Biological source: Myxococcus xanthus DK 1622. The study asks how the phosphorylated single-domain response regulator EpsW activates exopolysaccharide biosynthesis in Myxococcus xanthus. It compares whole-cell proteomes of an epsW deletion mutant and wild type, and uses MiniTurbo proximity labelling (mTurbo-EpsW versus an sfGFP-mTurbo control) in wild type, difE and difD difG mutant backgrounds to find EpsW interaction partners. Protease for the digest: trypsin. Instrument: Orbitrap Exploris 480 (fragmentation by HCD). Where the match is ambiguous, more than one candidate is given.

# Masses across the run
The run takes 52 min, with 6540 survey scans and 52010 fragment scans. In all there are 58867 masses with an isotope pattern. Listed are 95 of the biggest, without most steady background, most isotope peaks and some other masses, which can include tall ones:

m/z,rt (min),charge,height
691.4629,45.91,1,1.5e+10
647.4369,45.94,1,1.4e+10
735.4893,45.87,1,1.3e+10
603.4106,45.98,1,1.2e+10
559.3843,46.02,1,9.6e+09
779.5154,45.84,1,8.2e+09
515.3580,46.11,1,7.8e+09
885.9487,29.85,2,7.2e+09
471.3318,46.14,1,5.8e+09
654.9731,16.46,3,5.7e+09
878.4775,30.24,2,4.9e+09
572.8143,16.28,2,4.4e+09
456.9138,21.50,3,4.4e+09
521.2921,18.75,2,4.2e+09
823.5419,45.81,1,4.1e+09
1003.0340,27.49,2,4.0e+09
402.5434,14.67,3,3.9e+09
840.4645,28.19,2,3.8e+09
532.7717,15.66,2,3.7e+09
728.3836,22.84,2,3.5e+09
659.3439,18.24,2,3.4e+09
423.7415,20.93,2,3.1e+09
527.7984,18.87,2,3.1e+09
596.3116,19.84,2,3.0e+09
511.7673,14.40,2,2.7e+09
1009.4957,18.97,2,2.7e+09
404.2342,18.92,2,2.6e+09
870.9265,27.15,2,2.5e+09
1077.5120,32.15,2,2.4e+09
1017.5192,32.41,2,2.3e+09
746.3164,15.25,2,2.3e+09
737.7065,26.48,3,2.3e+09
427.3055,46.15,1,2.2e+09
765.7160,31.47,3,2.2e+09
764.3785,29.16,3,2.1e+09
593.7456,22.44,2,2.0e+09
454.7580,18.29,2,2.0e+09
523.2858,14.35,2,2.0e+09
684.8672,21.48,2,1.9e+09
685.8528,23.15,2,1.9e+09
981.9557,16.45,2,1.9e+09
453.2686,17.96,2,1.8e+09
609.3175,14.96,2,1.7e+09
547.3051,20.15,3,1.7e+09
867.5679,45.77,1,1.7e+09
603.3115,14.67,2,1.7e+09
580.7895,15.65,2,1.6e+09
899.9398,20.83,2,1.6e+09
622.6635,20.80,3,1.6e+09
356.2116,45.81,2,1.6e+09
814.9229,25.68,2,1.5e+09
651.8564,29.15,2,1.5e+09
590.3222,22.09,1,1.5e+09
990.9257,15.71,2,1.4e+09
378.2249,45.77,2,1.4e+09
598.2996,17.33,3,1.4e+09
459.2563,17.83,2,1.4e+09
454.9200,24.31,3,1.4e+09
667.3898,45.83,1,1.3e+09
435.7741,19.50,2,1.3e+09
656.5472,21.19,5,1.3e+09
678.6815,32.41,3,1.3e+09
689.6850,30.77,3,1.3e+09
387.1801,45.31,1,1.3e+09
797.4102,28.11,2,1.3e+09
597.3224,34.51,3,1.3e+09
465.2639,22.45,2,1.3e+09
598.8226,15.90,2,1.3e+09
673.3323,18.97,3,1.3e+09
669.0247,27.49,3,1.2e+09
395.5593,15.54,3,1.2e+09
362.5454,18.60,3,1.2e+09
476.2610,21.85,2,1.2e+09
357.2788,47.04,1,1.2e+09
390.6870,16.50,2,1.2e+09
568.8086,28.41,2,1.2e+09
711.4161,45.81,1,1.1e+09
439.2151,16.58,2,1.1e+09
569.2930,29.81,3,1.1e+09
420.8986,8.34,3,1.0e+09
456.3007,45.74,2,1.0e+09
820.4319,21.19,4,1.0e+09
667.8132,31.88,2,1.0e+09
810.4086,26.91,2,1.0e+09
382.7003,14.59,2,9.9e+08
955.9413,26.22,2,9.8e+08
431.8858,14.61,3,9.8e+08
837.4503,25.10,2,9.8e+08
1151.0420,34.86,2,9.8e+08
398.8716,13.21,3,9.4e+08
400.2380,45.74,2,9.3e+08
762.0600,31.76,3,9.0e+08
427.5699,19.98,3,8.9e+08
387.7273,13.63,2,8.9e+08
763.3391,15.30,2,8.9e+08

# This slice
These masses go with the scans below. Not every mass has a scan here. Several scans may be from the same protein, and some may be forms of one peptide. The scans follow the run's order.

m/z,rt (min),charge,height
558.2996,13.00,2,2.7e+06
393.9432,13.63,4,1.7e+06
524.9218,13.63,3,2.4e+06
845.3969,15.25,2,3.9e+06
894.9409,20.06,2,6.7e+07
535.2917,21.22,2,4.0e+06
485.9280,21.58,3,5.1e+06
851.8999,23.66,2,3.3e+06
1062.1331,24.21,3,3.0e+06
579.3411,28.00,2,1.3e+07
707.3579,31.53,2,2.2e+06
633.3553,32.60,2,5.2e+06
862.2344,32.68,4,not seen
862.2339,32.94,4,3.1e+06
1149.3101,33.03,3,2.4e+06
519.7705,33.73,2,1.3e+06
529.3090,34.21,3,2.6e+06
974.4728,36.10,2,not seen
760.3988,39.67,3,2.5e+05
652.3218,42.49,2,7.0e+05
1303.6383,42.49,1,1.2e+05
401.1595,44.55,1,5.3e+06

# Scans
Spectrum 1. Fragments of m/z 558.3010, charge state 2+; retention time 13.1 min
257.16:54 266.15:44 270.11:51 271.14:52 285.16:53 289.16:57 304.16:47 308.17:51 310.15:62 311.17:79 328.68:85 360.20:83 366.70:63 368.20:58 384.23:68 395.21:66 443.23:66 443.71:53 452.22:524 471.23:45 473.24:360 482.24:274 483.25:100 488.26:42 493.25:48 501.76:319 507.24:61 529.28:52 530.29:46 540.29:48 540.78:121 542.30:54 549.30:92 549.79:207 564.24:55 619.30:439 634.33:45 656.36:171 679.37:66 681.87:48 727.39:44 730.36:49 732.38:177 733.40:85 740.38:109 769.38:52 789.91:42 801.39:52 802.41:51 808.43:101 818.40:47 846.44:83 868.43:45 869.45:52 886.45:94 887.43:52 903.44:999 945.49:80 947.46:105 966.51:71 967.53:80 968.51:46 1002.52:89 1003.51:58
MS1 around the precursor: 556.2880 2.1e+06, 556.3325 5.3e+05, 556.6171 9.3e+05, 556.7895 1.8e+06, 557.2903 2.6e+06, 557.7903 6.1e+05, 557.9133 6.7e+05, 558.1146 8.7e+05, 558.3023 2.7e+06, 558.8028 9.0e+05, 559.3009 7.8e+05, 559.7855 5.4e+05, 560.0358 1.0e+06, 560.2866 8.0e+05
Peak assignments:
285.16 → internal GNL
310.15 → y5²⁺
366.70 → y6²⁺
384.23 → b4
395.21 → y3
443.23 → y8-H2O²⁺
443.71 → y8-NH3²⁺
452.22 → y8²⁺
482.24 → y4
493.25 → y9-NH3²⁺
501.76 → y9²⁺
549.30 → p-H2O²⁺
549.79 → p-NH3²⁺
619.30 → y5
732.38 → y6
846.44 → y7
903.44 → y8
1002.52 → y9
Best match: LVGNLHSGYR (secure, 99%)

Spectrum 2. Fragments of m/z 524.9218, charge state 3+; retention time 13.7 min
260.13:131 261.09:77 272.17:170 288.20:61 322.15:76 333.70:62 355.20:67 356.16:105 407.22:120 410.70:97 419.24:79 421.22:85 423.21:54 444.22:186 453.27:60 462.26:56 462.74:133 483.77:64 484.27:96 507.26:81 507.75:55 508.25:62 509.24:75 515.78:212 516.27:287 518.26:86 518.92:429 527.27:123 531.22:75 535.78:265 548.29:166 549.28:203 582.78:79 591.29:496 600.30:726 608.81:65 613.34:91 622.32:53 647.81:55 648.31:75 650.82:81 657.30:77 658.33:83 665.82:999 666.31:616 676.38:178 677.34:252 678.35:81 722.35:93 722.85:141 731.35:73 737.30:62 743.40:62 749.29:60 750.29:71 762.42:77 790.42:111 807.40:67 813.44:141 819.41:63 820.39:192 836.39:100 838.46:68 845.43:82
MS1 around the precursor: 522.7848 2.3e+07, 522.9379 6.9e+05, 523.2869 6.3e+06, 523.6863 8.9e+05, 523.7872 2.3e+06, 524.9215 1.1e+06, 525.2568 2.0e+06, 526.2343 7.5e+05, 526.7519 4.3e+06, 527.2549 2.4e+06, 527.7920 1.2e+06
Peak assignments:
261.09 → internal ME
288.20 → y2
356.16 → b3-H2O
407.22 → y6²⁺
419.24 → y3
444.22 → y10³⁺
462.74 → y7-NH3²⁺
518.92 → p-H2O³⁺
535.78 → y8²⁺
548.29 → y4
591.29 → y9-H2O²⁺
600.30 → y9²⁺
657.30 → y10-NH3²⁺
665.82 → y10²⁺
676.38 → y5
722.35 → y11²⁺
722.85 → y11²⁺ M+1
813.44 → y6
Best match: ELMEEQHKEMLR (secure, 99%)

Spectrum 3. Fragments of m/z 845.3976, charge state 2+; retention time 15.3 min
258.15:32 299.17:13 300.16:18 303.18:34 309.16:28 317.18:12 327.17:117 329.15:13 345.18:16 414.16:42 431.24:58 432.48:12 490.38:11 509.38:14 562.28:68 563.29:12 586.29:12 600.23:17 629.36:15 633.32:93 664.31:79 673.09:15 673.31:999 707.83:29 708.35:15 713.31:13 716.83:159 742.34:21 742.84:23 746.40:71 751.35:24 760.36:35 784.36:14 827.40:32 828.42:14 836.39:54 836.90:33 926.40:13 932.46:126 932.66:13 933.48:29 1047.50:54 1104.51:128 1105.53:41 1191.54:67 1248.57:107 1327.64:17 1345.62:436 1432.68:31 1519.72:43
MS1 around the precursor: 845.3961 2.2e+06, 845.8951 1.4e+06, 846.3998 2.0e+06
Peak assignments:
258.15 → b3
300.16 → internal GEL
303.18 → y2
317.18 → a4
327.17 → b4-H2O
329.15 → internal SSPG
345.18 → b4
414.16 → internal PGSGD
431.24 → y3
562.28 → y4
586.29 → b7
633.32 → y5
664.31 → y13-H2O²⁺
673.31 → y13²⁺
707.83 → y14-H2O²⁺
716.83 → y14²⁺
746.40 → y6
751.35 → y15-H2O²⁺
836.39 → p-H2O²⁺
932.46 → y8
1047.50 → y9
1104.51 → y10
1191.54 → y11
1248.57 → y12
1345.62 → y13
1432.68 → y14
Best match: VASSPGSGDGELAMQQR (secure, 99%)

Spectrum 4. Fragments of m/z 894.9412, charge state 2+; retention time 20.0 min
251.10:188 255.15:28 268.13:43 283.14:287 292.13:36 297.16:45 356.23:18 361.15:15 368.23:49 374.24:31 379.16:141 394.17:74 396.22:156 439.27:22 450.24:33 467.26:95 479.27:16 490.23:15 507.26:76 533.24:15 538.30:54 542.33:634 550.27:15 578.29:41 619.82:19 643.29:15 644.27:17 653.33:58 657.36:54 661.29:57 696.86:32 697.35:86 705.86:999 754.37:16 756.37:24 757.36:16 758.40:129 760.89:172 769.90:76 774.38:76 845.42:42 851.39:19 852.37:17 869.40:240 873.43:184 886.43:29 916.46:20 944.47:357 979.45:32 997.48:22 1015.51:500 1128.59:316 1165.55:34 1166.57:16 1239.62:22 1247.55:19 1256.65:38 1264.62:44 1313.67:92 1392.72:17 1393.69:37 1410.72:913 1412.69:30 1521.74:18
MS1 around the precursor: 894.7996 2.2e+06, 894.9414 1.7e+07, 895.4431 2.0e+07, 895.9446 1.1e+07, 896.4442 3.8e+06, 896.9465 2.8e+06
Peak assignments:
251.10 → b2
283.14 → internal QPG
292.13 → internal YQ
297.16 → internal PAQ
356.23 → y3-H2O
361.15 → b3-H2O
374.24 → y3
379.16 → b3
396.22 → internal PGQL
467.26 → internal PGQLA
533.24 → b5
538.30 → internal PGQLAA
542.33 → y5
619.82 → y12-H2O²⁺
643.29 → b6-H2O
644.27 → b6-NH3
657.36 → y6
661.29 → b6
696.86 → y14-H2O²⁺
697.35 → y14-NH3²⁺
705.86 → y14²⁺
756.37 → b7-H2O
757.36 → b7-NH3
758.40 → y7
760.89 → y15-H2O²⁺
769.90 → y15²⁺
774.38 → b7
845.42 → b8
873.43 → y8
886.43 → p-NH3²⁺
916.46 → b9
944.47 → y9
1015.51 → y10
1128.59 → y11
1239.62 → y12-NH3
1247.55 → b12
1256.65 → y12
1313.67 → y13
1392.72 → y14-H2O
1393.69 → y14-NH3
1410.72 → y14
Best match: SYQPGQLAADTDPAQVK (secure, 99%)

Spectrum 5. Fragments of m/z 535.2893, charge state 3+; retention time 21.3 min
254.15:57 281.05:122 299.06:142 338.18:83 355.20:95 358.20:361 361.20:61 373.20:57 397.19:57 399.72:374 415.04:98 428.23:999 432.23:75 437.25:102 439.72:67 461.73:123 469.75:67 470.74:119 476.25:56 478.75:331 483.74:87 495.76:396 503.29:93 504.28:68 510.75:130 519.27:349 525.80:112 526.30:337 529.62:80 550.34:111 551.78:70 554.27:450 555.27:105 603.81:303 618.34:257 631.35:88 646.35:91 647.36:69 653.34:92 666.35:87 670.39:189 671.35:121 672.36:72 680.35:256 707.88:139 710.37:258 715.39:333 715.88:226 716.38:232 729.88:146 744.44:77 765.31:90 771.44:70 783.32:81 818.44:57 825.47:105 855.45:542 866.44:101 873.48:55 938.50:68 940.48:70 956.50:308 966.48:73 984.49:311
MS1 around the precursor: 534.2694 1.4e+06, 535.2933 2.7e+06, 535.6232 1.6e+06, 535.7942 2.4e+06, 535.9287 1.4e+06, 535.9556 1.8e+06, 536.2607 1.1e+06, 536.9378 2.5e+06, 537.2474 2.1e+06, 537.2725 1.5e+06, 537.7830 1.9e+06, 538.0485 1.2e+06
Peak assignments:
503.29 → y4
631.35 → y5
672.36 → y11²⁺
707.88 → y12²⁺
744.44 → y6
Best match: STADQDKILQSLQR with an M+1 precursor (favoured, 65%)

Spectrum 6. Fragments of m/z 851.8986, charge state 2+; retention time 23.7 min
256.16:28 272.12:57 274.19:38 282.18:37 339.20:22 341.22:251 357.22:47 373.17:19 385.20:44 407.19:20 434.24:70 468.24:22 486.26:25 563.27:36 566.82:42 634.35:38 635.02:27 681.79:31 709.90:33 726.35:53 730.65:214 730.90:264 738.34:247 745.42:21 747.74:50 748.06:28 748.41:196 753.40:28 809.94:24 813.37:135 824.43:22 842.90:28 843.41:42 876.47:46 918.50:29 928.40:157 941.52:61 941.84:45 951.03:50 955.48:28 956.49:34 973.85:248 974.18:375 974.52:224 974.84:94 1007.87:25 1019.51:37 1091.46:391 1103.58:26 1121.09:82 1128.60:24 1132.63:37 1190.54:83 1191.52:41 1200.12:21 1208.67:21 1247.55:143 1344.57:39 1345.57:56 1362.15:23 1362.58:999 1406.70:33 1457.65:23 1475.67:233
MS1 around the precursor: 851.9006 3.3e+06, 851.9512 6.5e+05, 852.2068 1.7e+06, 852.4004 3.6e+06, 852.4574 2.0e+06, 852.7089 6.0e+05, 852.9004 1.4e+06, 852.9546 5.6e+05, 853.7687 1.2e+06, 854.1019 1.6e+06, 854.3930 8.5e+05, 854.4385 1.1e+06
Peak assignments:
272.12 → internal N[Deamidated]GV
341.22 → b3
407.19 → y7²⁺
434.24 → y4
563.27 → y5
681.79 → y12²⁺
726.35 → y6
738.34 → y13²⁺
813.37 → y7
842.90 → p-H2O²⁺
843.41 → p-H2O²⁺ M+1
928.40 → y8
1091.46 → y9
1190.54 → y10
1247.55 → y11
1344.57 → y12-H2O
1345.57 → y12-NH3
1362.58 → y12
1457.65 → b13
1475.67 → y13
Best match: NLIN[Deamidated]GVYDSYESTAR (secure, 99%)

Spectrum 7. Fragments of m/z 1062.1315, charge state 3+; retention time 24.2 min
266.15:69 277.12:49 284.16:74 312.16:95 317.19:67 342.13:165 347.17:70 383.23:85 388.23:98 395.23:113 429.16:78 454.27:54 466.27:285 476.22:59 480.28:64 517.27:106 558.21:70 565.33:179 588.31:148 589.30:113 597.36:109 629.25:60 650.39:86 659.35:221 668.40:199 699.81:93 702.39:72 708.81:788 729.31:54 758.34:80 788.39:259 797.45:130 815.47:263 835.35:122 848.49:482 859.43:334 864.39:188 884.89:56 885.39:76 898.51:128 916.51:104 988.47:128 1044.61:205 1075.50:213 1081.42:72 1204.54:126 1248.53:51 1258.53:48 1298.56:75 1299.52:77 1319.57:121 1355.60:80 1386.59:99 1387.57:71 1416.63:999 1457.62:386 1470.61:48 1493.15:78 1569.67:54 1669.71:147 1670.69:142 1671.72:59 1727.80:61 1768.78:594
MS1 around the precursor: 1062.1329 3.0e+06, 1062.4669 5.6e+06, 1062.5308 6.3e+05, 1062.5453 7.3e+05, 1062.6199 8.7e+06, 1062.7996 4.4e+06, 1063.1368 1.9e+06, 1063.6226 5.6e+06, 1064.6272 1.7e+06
Peak assignments:
277.12 → internal FE
312.16 → internal PDV
317.19 → y3
342.13 → internal PDE
347.17 → b3
388.23 → y4
429.16 → internal PDES
476.22 → b4
517.27 → y5
558.21 → internal PDESE
588.31 → y6
589.30 → b5
659.35 → y7
699.81 → y14-H2O²⁺
708.81 → y14²⁺
729.31 → b13²⁺
758.34 → y15²⁺
788.39 → y8
835.35 → b15²⁺
859.43 → y9
864.39 → y17²⁺
884.89 → b16²⁺
885.39 → b16²⁺ M+1
988.47 → y10
1075.50 → y11
1204.54 → y12
1298.56 → y25²⁺
1319.57 → y13
1386.59 → b12
1416.63 → y14
1457.62 → b13
1493.15 → y28²⁺
1669.71 → b15
1727.80 → y17
1768.78 → b16
Best match: AQFELTEGEHEDAPDVPDESEAEAAEAAAR (secure, 99%)

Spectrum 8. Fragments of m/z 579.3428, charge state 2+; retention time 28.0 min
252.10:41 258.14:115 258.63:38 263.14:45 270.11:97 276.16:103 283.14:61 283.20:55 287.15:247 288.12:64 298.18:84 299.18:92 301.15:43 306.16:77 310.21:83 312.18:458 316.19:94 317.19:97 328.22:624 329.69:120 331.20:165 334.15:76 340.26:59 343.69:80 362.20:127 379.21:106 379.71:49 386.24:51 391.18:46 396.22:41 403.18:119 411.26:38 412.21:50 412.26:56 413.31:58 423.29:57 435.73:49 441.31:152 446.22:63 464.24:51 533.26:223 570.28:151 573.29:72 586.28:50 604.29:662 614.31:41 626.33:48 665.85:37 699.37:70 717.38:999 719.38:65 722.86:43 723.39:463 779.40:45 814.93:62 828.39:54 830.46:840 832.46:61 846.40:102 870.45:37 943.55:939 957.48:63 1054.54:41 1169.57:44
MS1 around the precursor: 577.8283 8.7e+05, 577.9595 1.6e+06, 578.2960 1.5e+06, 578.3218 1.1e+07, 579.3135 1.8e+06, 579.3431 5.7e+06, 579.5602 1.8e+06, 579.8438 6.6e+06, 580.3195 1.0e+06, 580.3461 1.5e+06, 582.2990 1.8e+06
Peak assignments:
310.21 → b3-H2O
328.22 → b3
331.20 → y3
340.26 → internal LLL
423.29 → b4-H2O
441.31 → b4
446.22 → y4
533.26 → y5
586.28 → y6-H2O
604.29 → y6
699.37 → y7-H2O
717.38 → y7
830.46 → y8
943.55 → y9
Best match: TLLLLASDSPK (secure, 99%)

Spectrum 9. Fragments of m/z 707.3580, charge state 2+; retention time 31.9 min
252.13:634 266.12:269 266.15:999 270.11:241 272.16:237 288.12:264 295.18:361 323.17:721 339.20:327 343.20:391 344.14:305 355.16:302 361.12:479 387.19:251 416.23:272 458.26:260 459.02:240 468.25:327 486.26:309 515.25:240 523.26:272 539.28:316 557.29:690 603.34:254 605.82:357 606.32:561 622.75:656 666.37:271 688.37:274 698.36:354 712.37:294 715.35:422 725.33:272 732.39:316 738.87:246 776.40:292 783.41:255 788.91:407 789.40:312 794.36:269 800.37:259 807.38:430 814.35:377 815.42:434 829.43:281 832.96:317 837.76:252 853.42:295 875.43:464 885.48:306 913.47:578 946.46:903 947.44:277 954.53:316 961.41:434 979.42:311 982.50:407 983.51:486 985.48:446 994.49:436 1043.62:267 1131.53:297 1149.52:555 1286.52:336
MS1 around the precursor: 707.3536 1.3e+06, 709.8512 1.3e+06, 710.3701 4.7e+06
Peak assignments:
339.20 → b4
468.25 → b5
539.28 → b6
698.36 → p-H2O²⁺
875.43 → y8
946.46 → y9
982.50 → b11
983.51 → b11 M+1
Best match: AAPVEADGLASAWR (uncertain, 40%)

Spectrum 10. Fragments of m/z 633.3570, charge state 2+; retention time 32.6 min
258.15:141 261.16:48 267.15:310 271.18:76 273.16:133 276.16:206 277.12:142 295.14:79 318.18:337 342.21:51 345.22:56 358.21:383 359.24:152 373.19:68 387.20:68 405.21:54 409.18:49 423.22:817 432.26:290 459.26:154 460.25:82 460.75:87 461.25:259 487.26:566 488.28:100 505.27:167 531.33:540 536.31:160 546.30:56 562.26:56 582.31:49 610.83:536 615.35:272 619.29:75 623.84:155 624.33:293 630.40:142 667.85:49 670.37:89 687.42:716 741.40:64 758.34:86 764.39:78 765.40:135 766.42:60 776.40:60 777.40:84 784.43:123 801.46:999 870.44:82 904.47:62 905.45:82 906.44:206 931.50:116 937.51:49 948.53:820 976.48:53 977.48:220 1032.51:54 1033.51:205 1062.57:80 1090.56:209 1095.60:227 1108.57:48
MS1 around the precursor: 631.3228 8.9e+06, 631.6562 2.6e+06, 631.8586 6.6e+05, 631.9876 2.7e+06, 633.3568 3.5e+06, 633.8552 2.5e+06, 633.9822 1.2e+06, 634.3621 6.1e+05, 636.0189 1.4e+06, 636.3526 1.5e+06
Peak assignments:
258.15 → internal VSA
318.18 → b3
345.22 → y3
432.26 → y4
531.33 → y5
562.26 → b5-NH3
619.29 → b6-NH3
630.40 → y6
687.42 → y7
784.43 → y8-NH3
801.46 → y8
931.50 → y9-NH3
948.53 → y9
1095.60 → y10
Best match: GLFFNGVVSAVR (probable, 90%)

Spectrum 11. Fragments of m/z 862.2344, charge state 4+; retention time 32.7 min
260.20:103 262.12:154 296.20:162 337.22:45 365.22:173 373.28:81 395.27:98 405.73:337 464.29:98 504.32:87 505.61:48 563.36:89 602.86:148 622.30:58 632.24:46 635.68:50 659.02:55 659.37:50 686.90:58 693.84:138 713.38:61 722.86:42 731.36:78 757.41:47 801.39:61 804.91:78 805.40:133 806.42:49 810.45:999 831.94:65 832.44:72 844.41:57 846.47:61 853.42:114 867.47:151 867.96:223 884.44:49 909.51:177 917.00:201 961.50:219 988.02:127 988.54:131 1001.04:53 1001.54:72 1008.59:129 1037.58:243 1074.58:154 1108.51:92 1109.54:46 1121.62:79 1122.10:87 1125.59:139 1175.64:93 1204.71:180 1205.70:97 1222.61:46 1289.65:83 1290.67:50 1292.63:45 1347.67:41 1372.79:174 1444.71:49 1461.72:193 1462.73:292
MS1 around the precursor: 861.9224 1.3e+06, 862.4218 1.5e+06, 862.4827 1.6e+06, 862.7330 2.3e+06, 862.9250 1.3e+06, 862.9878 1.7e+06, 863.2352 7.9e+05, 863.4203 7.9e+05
Peak assignments:
296.20 → internal PVV
365.22 → internal PPVA
395.27 → internal PVVV
405.73 → y8²⁺
464.29 → internal PPVAV
563.36 → internal PAPVVV
602.86 → y12²⁺
686.90 → y14²⁺
713.38 → y7
757.41 → b14²⁺
810.45 → y8
909.51 → y9
988.02 → b19²⁺
1008.59 → y10
1037.58 → b20²⁺
1121.62 → b22²⁺
1125.59 → b10
1204.71 → y12
1222.61 → b11
1372.79 → y14
Best match: LQPGQSMVQRPPPPPPPVAVPAPVVVPPEVAAAR (probable, 90%)

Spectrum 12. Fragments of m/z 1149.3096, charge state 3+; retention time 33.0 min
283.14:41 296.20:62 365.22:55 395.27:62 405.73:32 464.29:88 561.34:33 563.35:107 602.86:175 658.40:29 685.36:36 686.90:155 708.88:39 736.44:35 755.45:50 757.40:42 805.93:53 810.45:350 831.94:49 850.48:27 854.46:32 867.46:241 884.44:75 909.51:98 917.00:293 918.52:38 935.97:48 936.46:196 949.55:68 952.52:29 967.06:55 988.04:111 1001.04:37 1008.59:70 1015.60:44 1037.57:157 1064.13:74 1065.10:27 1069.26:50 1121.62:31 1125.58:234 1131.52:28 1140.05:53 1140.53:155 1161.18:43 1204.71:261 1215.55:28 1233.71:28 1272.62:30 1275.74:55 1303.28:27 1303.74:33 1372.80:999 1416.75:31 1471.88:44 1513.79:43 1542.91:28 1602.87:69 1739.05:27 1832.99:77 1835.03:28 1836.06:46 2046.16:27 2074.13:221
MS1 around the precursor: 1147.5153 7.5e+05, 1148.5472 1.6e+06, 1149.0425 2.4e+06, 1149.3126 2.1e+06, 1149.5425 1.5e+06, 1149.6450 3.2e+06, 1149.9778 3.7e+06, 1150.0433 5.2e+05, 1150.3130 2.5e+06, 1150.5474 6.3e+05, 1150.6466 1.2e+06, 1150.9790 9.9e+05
The same neutral mass as scan 11, at another charge and at about the same time. Recurring here: that scan's y8, y8²⁺, y9, y10, y12, y12²⁺, y14 and y14²⁺.
Peak assignments:
283.14 → internal QPG
296.20 → internal PVV
365.22 → internal PPVA
395.27 → internal PVVV
405.73 → y8²⁺
464.29 → internal PPVAV
561.34 → internal PPPVAV
563.35 → internal PAPVVV
602.86 → y12²⁺
686.90 → y14²⁺
708.88 → b13²⁺
736.44 → y15²⁺
757.40 → b14²⁺
805.93 → b15²⁺
810.45 → y8
854.46 → b16²⁺
909.51 → y9
952.52 → b18²⁺
967.06 → y20²⁺
988.04 → b19²⁺
1008.59 → y10
1015.60 → y21²⁺
1037.57 → b20²⁺
1064.13 → y22²⁺
1121.62 → b22²⁺
1125.58 → b10
1161.18 → y24²⁺
1204.71 → y12
1275.74 → y13
1303.28 → y26²⁺
1372.80 → y14
1416.75 → b13
1471.88 → y15
1513.79 → b14
1542.91 → y16
1602.87 → y32²⁺
1739.05 → y18
1836.06 → y19
2074.13 → b20
Best match: LQPGQSMVQRPPPPPPPVAVPAPVVVPPEVAAAR (probable, 90%)

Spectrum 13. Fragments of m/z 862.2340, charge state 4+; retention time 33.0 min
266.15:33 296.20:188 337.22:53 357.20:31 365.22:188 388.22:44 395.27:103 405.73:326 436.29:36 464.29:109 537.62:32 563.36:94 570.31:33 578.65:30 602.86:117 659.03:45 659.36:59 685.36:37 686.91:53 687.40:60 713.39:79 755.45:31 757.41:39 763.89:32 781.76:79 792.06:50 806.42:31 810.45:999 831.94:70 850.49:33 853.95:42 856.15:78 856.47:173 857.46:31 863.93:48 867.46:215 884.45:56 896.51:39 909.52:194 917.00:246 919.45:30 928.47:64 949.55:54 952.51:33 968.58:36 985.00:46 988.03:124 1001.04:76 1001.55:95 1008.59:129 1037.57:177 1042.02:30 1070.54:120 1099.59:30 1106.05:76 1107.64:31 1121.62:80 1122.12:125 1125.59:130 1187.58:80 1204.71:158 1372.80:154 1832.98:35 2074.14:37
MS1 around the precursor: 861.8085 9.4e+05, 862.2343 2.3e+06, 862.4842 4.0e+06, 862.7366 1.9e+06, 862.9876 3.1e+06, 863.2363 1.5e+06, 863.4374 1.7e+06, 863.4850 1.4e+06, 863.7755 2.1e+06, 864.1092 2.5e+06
Same neutral mass as scan 12, in a different charge state and at about the same time. The peaks in common include that scan's y8, y8²⁺, y9, y10, y12, y12²⁺, y14 and y14²⁺.
Peak assignments:
266.15 → internal PAP
296.20 → internal PVV
357.20 → y7²⁺
365.22 → internal PPVA
395.27 → internal PVVV
405.73 → y8²⁺
464.29 → internal PPVAV
602.86 → y12²⁺
686.91 → y14²⁺
713.39 → y7
757.41 → b14²⁺
810.45 → y8
909.52 → y9
952.51 → b18²⁺
988.03 → b19²⁺
1008.59 → y10
1037.57 → b20²⁺
1121.62 → b22²⁺
1122.12 → b22²⁺ M+1
1125.59 → b10
1204.71 → y12
1372.80 → y14
2074.14 → b20
Best match: LQPGQSMVQRPPPPPPPVAVPAPVVVPPEVAAAR (probable, 90%)

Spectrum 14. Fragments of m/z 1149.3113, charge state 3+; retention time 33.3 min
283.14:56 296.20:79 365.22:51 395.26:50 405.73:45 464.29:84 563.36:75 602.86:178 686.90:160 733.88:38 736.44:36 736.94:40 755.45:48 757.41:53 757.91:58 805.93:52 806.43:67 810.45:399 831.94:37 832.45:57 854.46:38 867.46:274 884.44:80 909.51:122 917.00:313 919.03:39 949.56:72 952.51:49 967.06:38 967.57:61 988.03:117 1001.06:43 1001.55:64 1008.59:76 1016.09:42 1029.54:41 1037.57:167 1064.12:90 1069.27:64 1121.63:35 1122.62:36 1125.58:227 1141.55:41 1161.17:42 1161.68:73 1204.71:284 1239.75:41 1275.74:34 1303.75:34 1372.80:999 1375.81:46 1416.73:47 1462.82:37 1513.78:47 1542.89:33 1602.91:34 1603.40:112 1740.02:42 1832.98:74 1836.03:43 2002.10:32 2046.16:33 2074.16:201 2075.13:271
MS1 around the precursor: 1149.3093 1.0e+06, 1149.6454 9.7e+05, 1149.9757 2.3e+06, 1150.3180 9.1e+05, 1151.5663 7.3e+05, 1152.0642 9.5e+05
Same neutral mass as scan 11, in a different charge state. Recurring here: that scan's y8, y8²⁺, y9, y10, y12, y12²⁺, y14 and y14²⁺.
Peak assignments:
283.14 → internal QPG
296.20 → internal PVV
365.22 → internal PPVA
395.26 → internal PVVV
405.73 → y8²⁺
464.29 → internal PPVAV
563.36 → internal PAPVVV
602.86 → y12²⁺
686.90 → y14²⁺
736.44 → y15²⁺
736.94 → y15²⁺ M+1
757.41 → b14²⁺
757.91 → b14²⁺ M+1
805.93 → b15²⁺
806.43 → b15²⁺ M+1
810.45 → y8
854.46 → b16²⁺
909.51 → y9
952.51 → b18²⁺
967.06 → y20²⁺
988.03 → b19²⁺
1008.59 → y10
1037.57 → b20²⁺
1064.12 → y22²⁺
1121.63 → b22²⁺
1125.58 → b10
1161.17 → y24²⁺
1161.68 → y24²⁺ M+1
1204.71 → y12
1275.74 → y13
1372.80 → y14
1416.73 → b13
1513.78 → b14
1542.89 → y16
1602.91 → y32²⁺
1603.40 → y32²⁺ M+1
2074.16 → b20
Best match: LQPGQSMVQRPPPPPPPVAVPAPVVVPPEVAAAR (probable, 90%)

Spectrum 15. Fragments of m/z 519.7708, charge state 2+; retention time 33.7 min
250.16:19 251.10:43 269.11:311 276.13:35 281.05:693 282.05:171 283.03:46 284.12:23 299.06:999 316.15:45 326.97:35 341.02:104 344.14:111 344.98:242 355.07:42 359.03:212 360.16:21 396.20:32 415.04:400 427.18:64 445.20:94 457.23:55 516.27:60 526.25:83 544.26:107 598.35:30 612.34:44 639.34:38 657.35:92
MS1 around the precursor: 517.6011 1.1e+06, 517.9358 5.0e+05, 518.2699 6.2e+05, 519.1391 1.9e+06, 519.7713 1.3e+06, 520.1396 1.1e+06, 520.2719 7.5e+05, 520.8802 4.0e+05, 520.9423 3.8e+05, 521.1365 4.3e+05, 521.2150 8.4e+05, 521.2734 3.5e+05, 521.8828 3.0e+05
Peak assignments:
251.10 → y2-H2O
269.11 → y2
316.15 → b3
344.14 → internal DEV
427.18 → b4-H2O
445.20 → b4
457.23 → internal LDEV
516.27 → a5
526.25 → b5-H2O
544.26 → b5
639.34 → b6-H2O
657.35 → b6
Best match: SLDEVILSY (secure, 99%)

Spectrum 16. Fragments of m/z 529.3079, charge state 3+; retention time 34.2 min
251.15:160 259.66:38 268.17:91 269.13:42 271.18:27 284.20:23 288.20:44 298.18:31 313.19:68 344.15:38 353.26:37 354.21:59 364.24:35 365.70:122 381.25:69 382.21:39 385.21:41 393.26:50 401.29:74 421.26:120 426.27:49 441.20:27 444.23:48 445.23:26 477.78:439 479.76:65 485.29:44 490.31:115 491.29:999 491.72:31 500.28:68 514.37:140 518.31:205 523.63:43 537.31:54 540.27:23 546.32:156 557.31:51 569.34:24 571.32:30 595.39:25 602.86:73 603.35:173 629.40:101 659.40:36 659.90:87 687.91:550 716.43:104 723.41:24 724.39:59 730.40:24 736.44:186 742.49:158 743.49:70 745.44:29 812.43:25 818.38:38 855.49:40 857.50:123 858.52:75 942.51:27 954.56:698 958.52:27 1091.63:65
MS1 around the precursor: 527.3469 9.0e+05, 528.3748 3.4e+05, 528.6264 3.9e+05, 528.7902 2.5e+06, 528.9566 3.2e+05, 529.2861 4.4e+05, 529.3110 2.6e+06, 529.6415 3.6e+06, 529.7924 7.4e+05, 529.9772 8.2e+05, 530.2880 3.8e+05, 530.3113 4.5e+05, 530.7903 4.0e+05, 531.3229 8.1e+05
Peak assignments:
251.15 → internal LH
268.17 → internal PGL
269.13 → b4
271.18 → y2-NH3
284.20 → internal GLL
288.20 → y2
344.15 → internal DLD
354.21 → a5
364.24 → internal LLH
381.25 → internal PGLL
382.21 → b5
401.29 → y3
421.26 → internal GLLH
441.20 → internal PDLD
477.78 → y8²⁺
491.29 → y13³⁺
514.37 → y4
518.31 → internal PGLLH
523.63 → p-NH3³⁺
537.31 → y9-H2O²⁺
546.32 → y9²⁺
602.86 → y10²⁺
629.40 → y5
659.40 → y11²⁺
687.91 → y12²⁺
736.44 → y13²⁺
742.49 → y6
857.50 → y7
954.56 → y8
1091.63 → y9
Best match: GGPGLLHPDLDLILR (secure, 99%)

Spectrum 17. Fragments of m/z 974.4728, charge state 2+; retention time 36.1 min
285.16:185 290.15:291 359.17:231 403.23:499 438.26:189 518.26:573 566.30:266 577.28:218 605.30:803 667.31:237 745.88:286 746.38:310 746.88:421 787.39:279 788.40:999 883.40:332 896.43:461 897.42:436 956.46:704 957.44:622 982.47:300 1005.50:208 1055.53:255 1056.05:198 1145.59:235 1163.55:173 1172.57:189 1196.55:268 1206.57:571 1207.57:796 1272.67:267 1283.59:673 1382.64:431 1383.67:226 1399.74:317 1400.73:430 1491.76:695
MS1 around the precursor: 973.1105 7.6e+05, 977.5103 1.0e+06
Peak assignments:
290.15 → b3
403.23 → b4
566.30 → b5
605.30 → y5
883.40 → y7
982.47 → y8
1196.55 → y10
1283.59 → y11
1382.64 → y12
Best match: AAFLYVSDVVYDPDFAR (probable, 90%)

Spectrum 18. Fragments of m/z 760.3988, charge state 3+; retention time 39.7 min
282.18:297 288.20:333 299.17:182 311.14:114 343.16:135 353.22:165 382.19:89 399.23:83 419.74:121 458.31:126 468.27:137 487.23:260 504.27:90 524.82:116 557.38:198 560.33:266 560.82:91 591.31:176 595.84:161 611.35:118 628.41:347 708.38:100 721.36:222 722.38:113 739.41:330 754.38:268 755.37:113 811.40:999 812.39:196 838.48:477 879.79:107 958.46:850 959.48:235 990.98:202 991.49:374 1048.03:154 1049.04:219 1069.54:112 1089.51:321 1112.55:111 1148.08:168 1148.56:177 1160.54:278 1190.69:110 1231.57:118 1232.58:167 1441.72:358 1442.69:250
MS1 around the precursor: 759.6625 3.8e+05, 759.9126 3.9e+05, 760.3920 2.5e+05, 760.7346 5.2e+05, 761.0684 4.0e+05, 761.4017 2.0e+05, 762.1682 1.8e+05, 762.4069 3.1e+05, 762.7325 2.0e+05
Peak assignments:
282.18 → internal PLA
288.20 → y2
299.17 → b3
353.22 → internal PLAA
504.27 → y4
591.31 → y5
611.35 → b6
721.36 → y13²⁺
722.38 → b7-NH3
739.41 → b7
754.38 → y6
811.40 → y7
838.48 → b8
958.46 → y8
1089.51 → y9
1160.54 → y10
1190.69 → b12
1231.57 → y11
1232.58 → y11 M+1
1441.72 → y13
Best match: VQAIQAQVPLAAMFGYSTDLR (secure, 99%)

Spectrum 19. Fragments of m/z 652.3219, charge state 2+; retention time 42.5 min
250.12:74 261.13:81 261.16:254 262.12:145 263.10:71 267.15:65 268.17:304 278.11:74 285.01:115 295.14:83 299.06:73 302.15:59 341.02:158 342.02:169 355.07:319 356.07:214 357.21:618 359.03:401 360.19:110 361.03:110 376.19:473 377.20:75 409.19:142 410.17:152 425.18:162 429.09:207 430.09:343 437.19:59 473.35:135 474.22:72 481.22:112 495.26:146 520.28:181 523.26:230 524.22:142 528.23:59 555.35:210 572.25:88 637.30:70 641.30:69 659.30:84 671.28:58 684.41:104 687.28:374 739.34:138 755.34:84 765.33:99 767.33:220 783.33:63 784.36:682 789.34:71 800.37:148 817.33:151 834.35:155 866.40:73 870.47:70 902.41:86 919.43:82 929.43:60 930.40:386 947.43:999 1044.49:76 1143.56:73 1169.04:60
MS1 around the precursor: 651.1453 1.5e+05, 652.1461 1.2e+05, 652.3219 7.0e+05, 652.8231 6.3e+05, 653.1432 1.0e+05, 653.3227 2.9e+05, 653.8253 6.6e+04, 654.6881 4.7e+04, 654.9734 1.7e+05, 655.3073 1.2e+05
Peak assignments:
261.16 → b2
268.17 → internal PVA
357.21 → y4
360.19 → internal YPV
376.19 → b3
409.19 → internal FFN
410.17 → internal DFF
425.18 → internal FNY
495.26 → a4
520.28 → y5
523.26 → b4
524.22 → internal DFFN
572.25 → internal FFNY
767.33 → b6-NH3
784.36 → b6
919.43 → a7
929.43 → b7-H2O
930.40 → b7-NH3
947.43 → b7
1044.49 → b8
1143.56 → b9
Best match: FIDFFNYPVAA (secure, 99%)

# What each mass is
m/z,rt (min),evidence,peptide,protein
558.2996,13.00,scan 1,LVGNLHSGYR,TIGR02265 family protein (Q1CVW3)
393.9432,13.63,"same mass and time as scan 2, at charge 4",ELMEEQHKEMLR,Uncharacterized protein (Q1D0D7)
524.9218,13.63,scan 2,ELMEEQHKEMLR,Uncharacterized protein (Q1D0D7)
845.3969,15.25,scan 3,VASSPGSGDGELAMQQR,"Ribonuclease, Rne/Rng family (Q1D0P4)"
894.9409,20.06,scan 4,SYQPGQLAADTDPAQVK,Uncharacterized protein (Q1D0D7)
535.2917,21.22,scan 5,STADQDKILQSLQR with an M+1 precursor (uncertain),"fusA2, if the peptide is right"
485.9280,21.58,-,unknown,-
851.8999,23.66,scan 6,NLIN[Deamidated]GVYDSYESTAR,Uncharacterized protein (Q1D0D7)
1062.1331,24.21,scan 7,AQFELTEGEHEDAPDVPDESEAEAAEAAAR,"Ribonuclease, Rne/Rng family (Q1D0P4)"
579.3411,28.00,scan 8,TLLLLASDSPK,TIGR02265 family protein (Q1CVW3)
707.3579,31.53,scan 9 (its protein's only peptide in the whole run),AAPVEADGLASAWR (only a guess),"Uncharacterized protein (Q1D868), if the peptide is right (rests on one peptide)"
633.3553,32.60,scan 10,GLFFNGVVSAVR,TIGR02265 family protein (Q1CVW3)
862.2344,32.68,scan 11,LQPGQSMVQRPPPPPPPVAVPAPVVVPPEVAAAR,Uncharacterized protein (Q1D0D7)
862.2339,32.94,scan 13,LQPGQSMVQRPPPPPPPVAVPAPVVVPPEVAAAR,Uncharacterized protein (Q1D0D7)
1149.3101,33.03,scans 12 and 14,LQPGQSMVQRPPPPPPPVAVPAPVVVPPEVAAAR,Uncharacterized protein (Q1D0D7)
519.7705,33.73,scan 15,SLDEVILSY,Uncharacterized protein (Q1D0D7)
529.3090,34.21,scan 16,GGPGLLHPDLDLILR,"Ribonuclease, Rne/Rng family (Q1D0P4)"
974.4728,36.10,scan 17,AAFLYVSDVVYDPDFAR,"Ribonuclease, Rne/Rng family (Q1D0P4)"
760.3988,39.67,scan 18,VQAIQAQVPLAAMFGYSTDLR,fusA2
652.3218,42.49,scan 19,FIDFFNYPVAA,TIGR02265 family protein (Q1CVW3)
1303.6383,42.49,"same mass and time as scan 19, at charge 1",FIDFFNYPVAA,TIGR02265 family protein (Q1CVW3)
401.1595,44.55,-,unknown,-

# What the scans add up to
- Scans 1, 8, 10 and 19: 4 peptides of TIGR02265 family protein (MXAN_7352, Q1CVW3). These scans cover residues 27-38, 58-68, 110-120 and 122-131 of its 198 residues.
- Scans 2, 4, 6, 11, 12, 13, 14 and 15: 5 peptides of Uncharacterized protein (MXAN_5749, Q1D0D7). These scans cover residues 140-217 and 243-251 of its 258 residues.
- Scans 3, 7, 16 and 17: 4 peptides of Ribonuclease, Rne/Rng family (MXAN_5640, Q1D0P4). These scans cover residues 65-111, 470-484 and 764-780 of its 936 residues.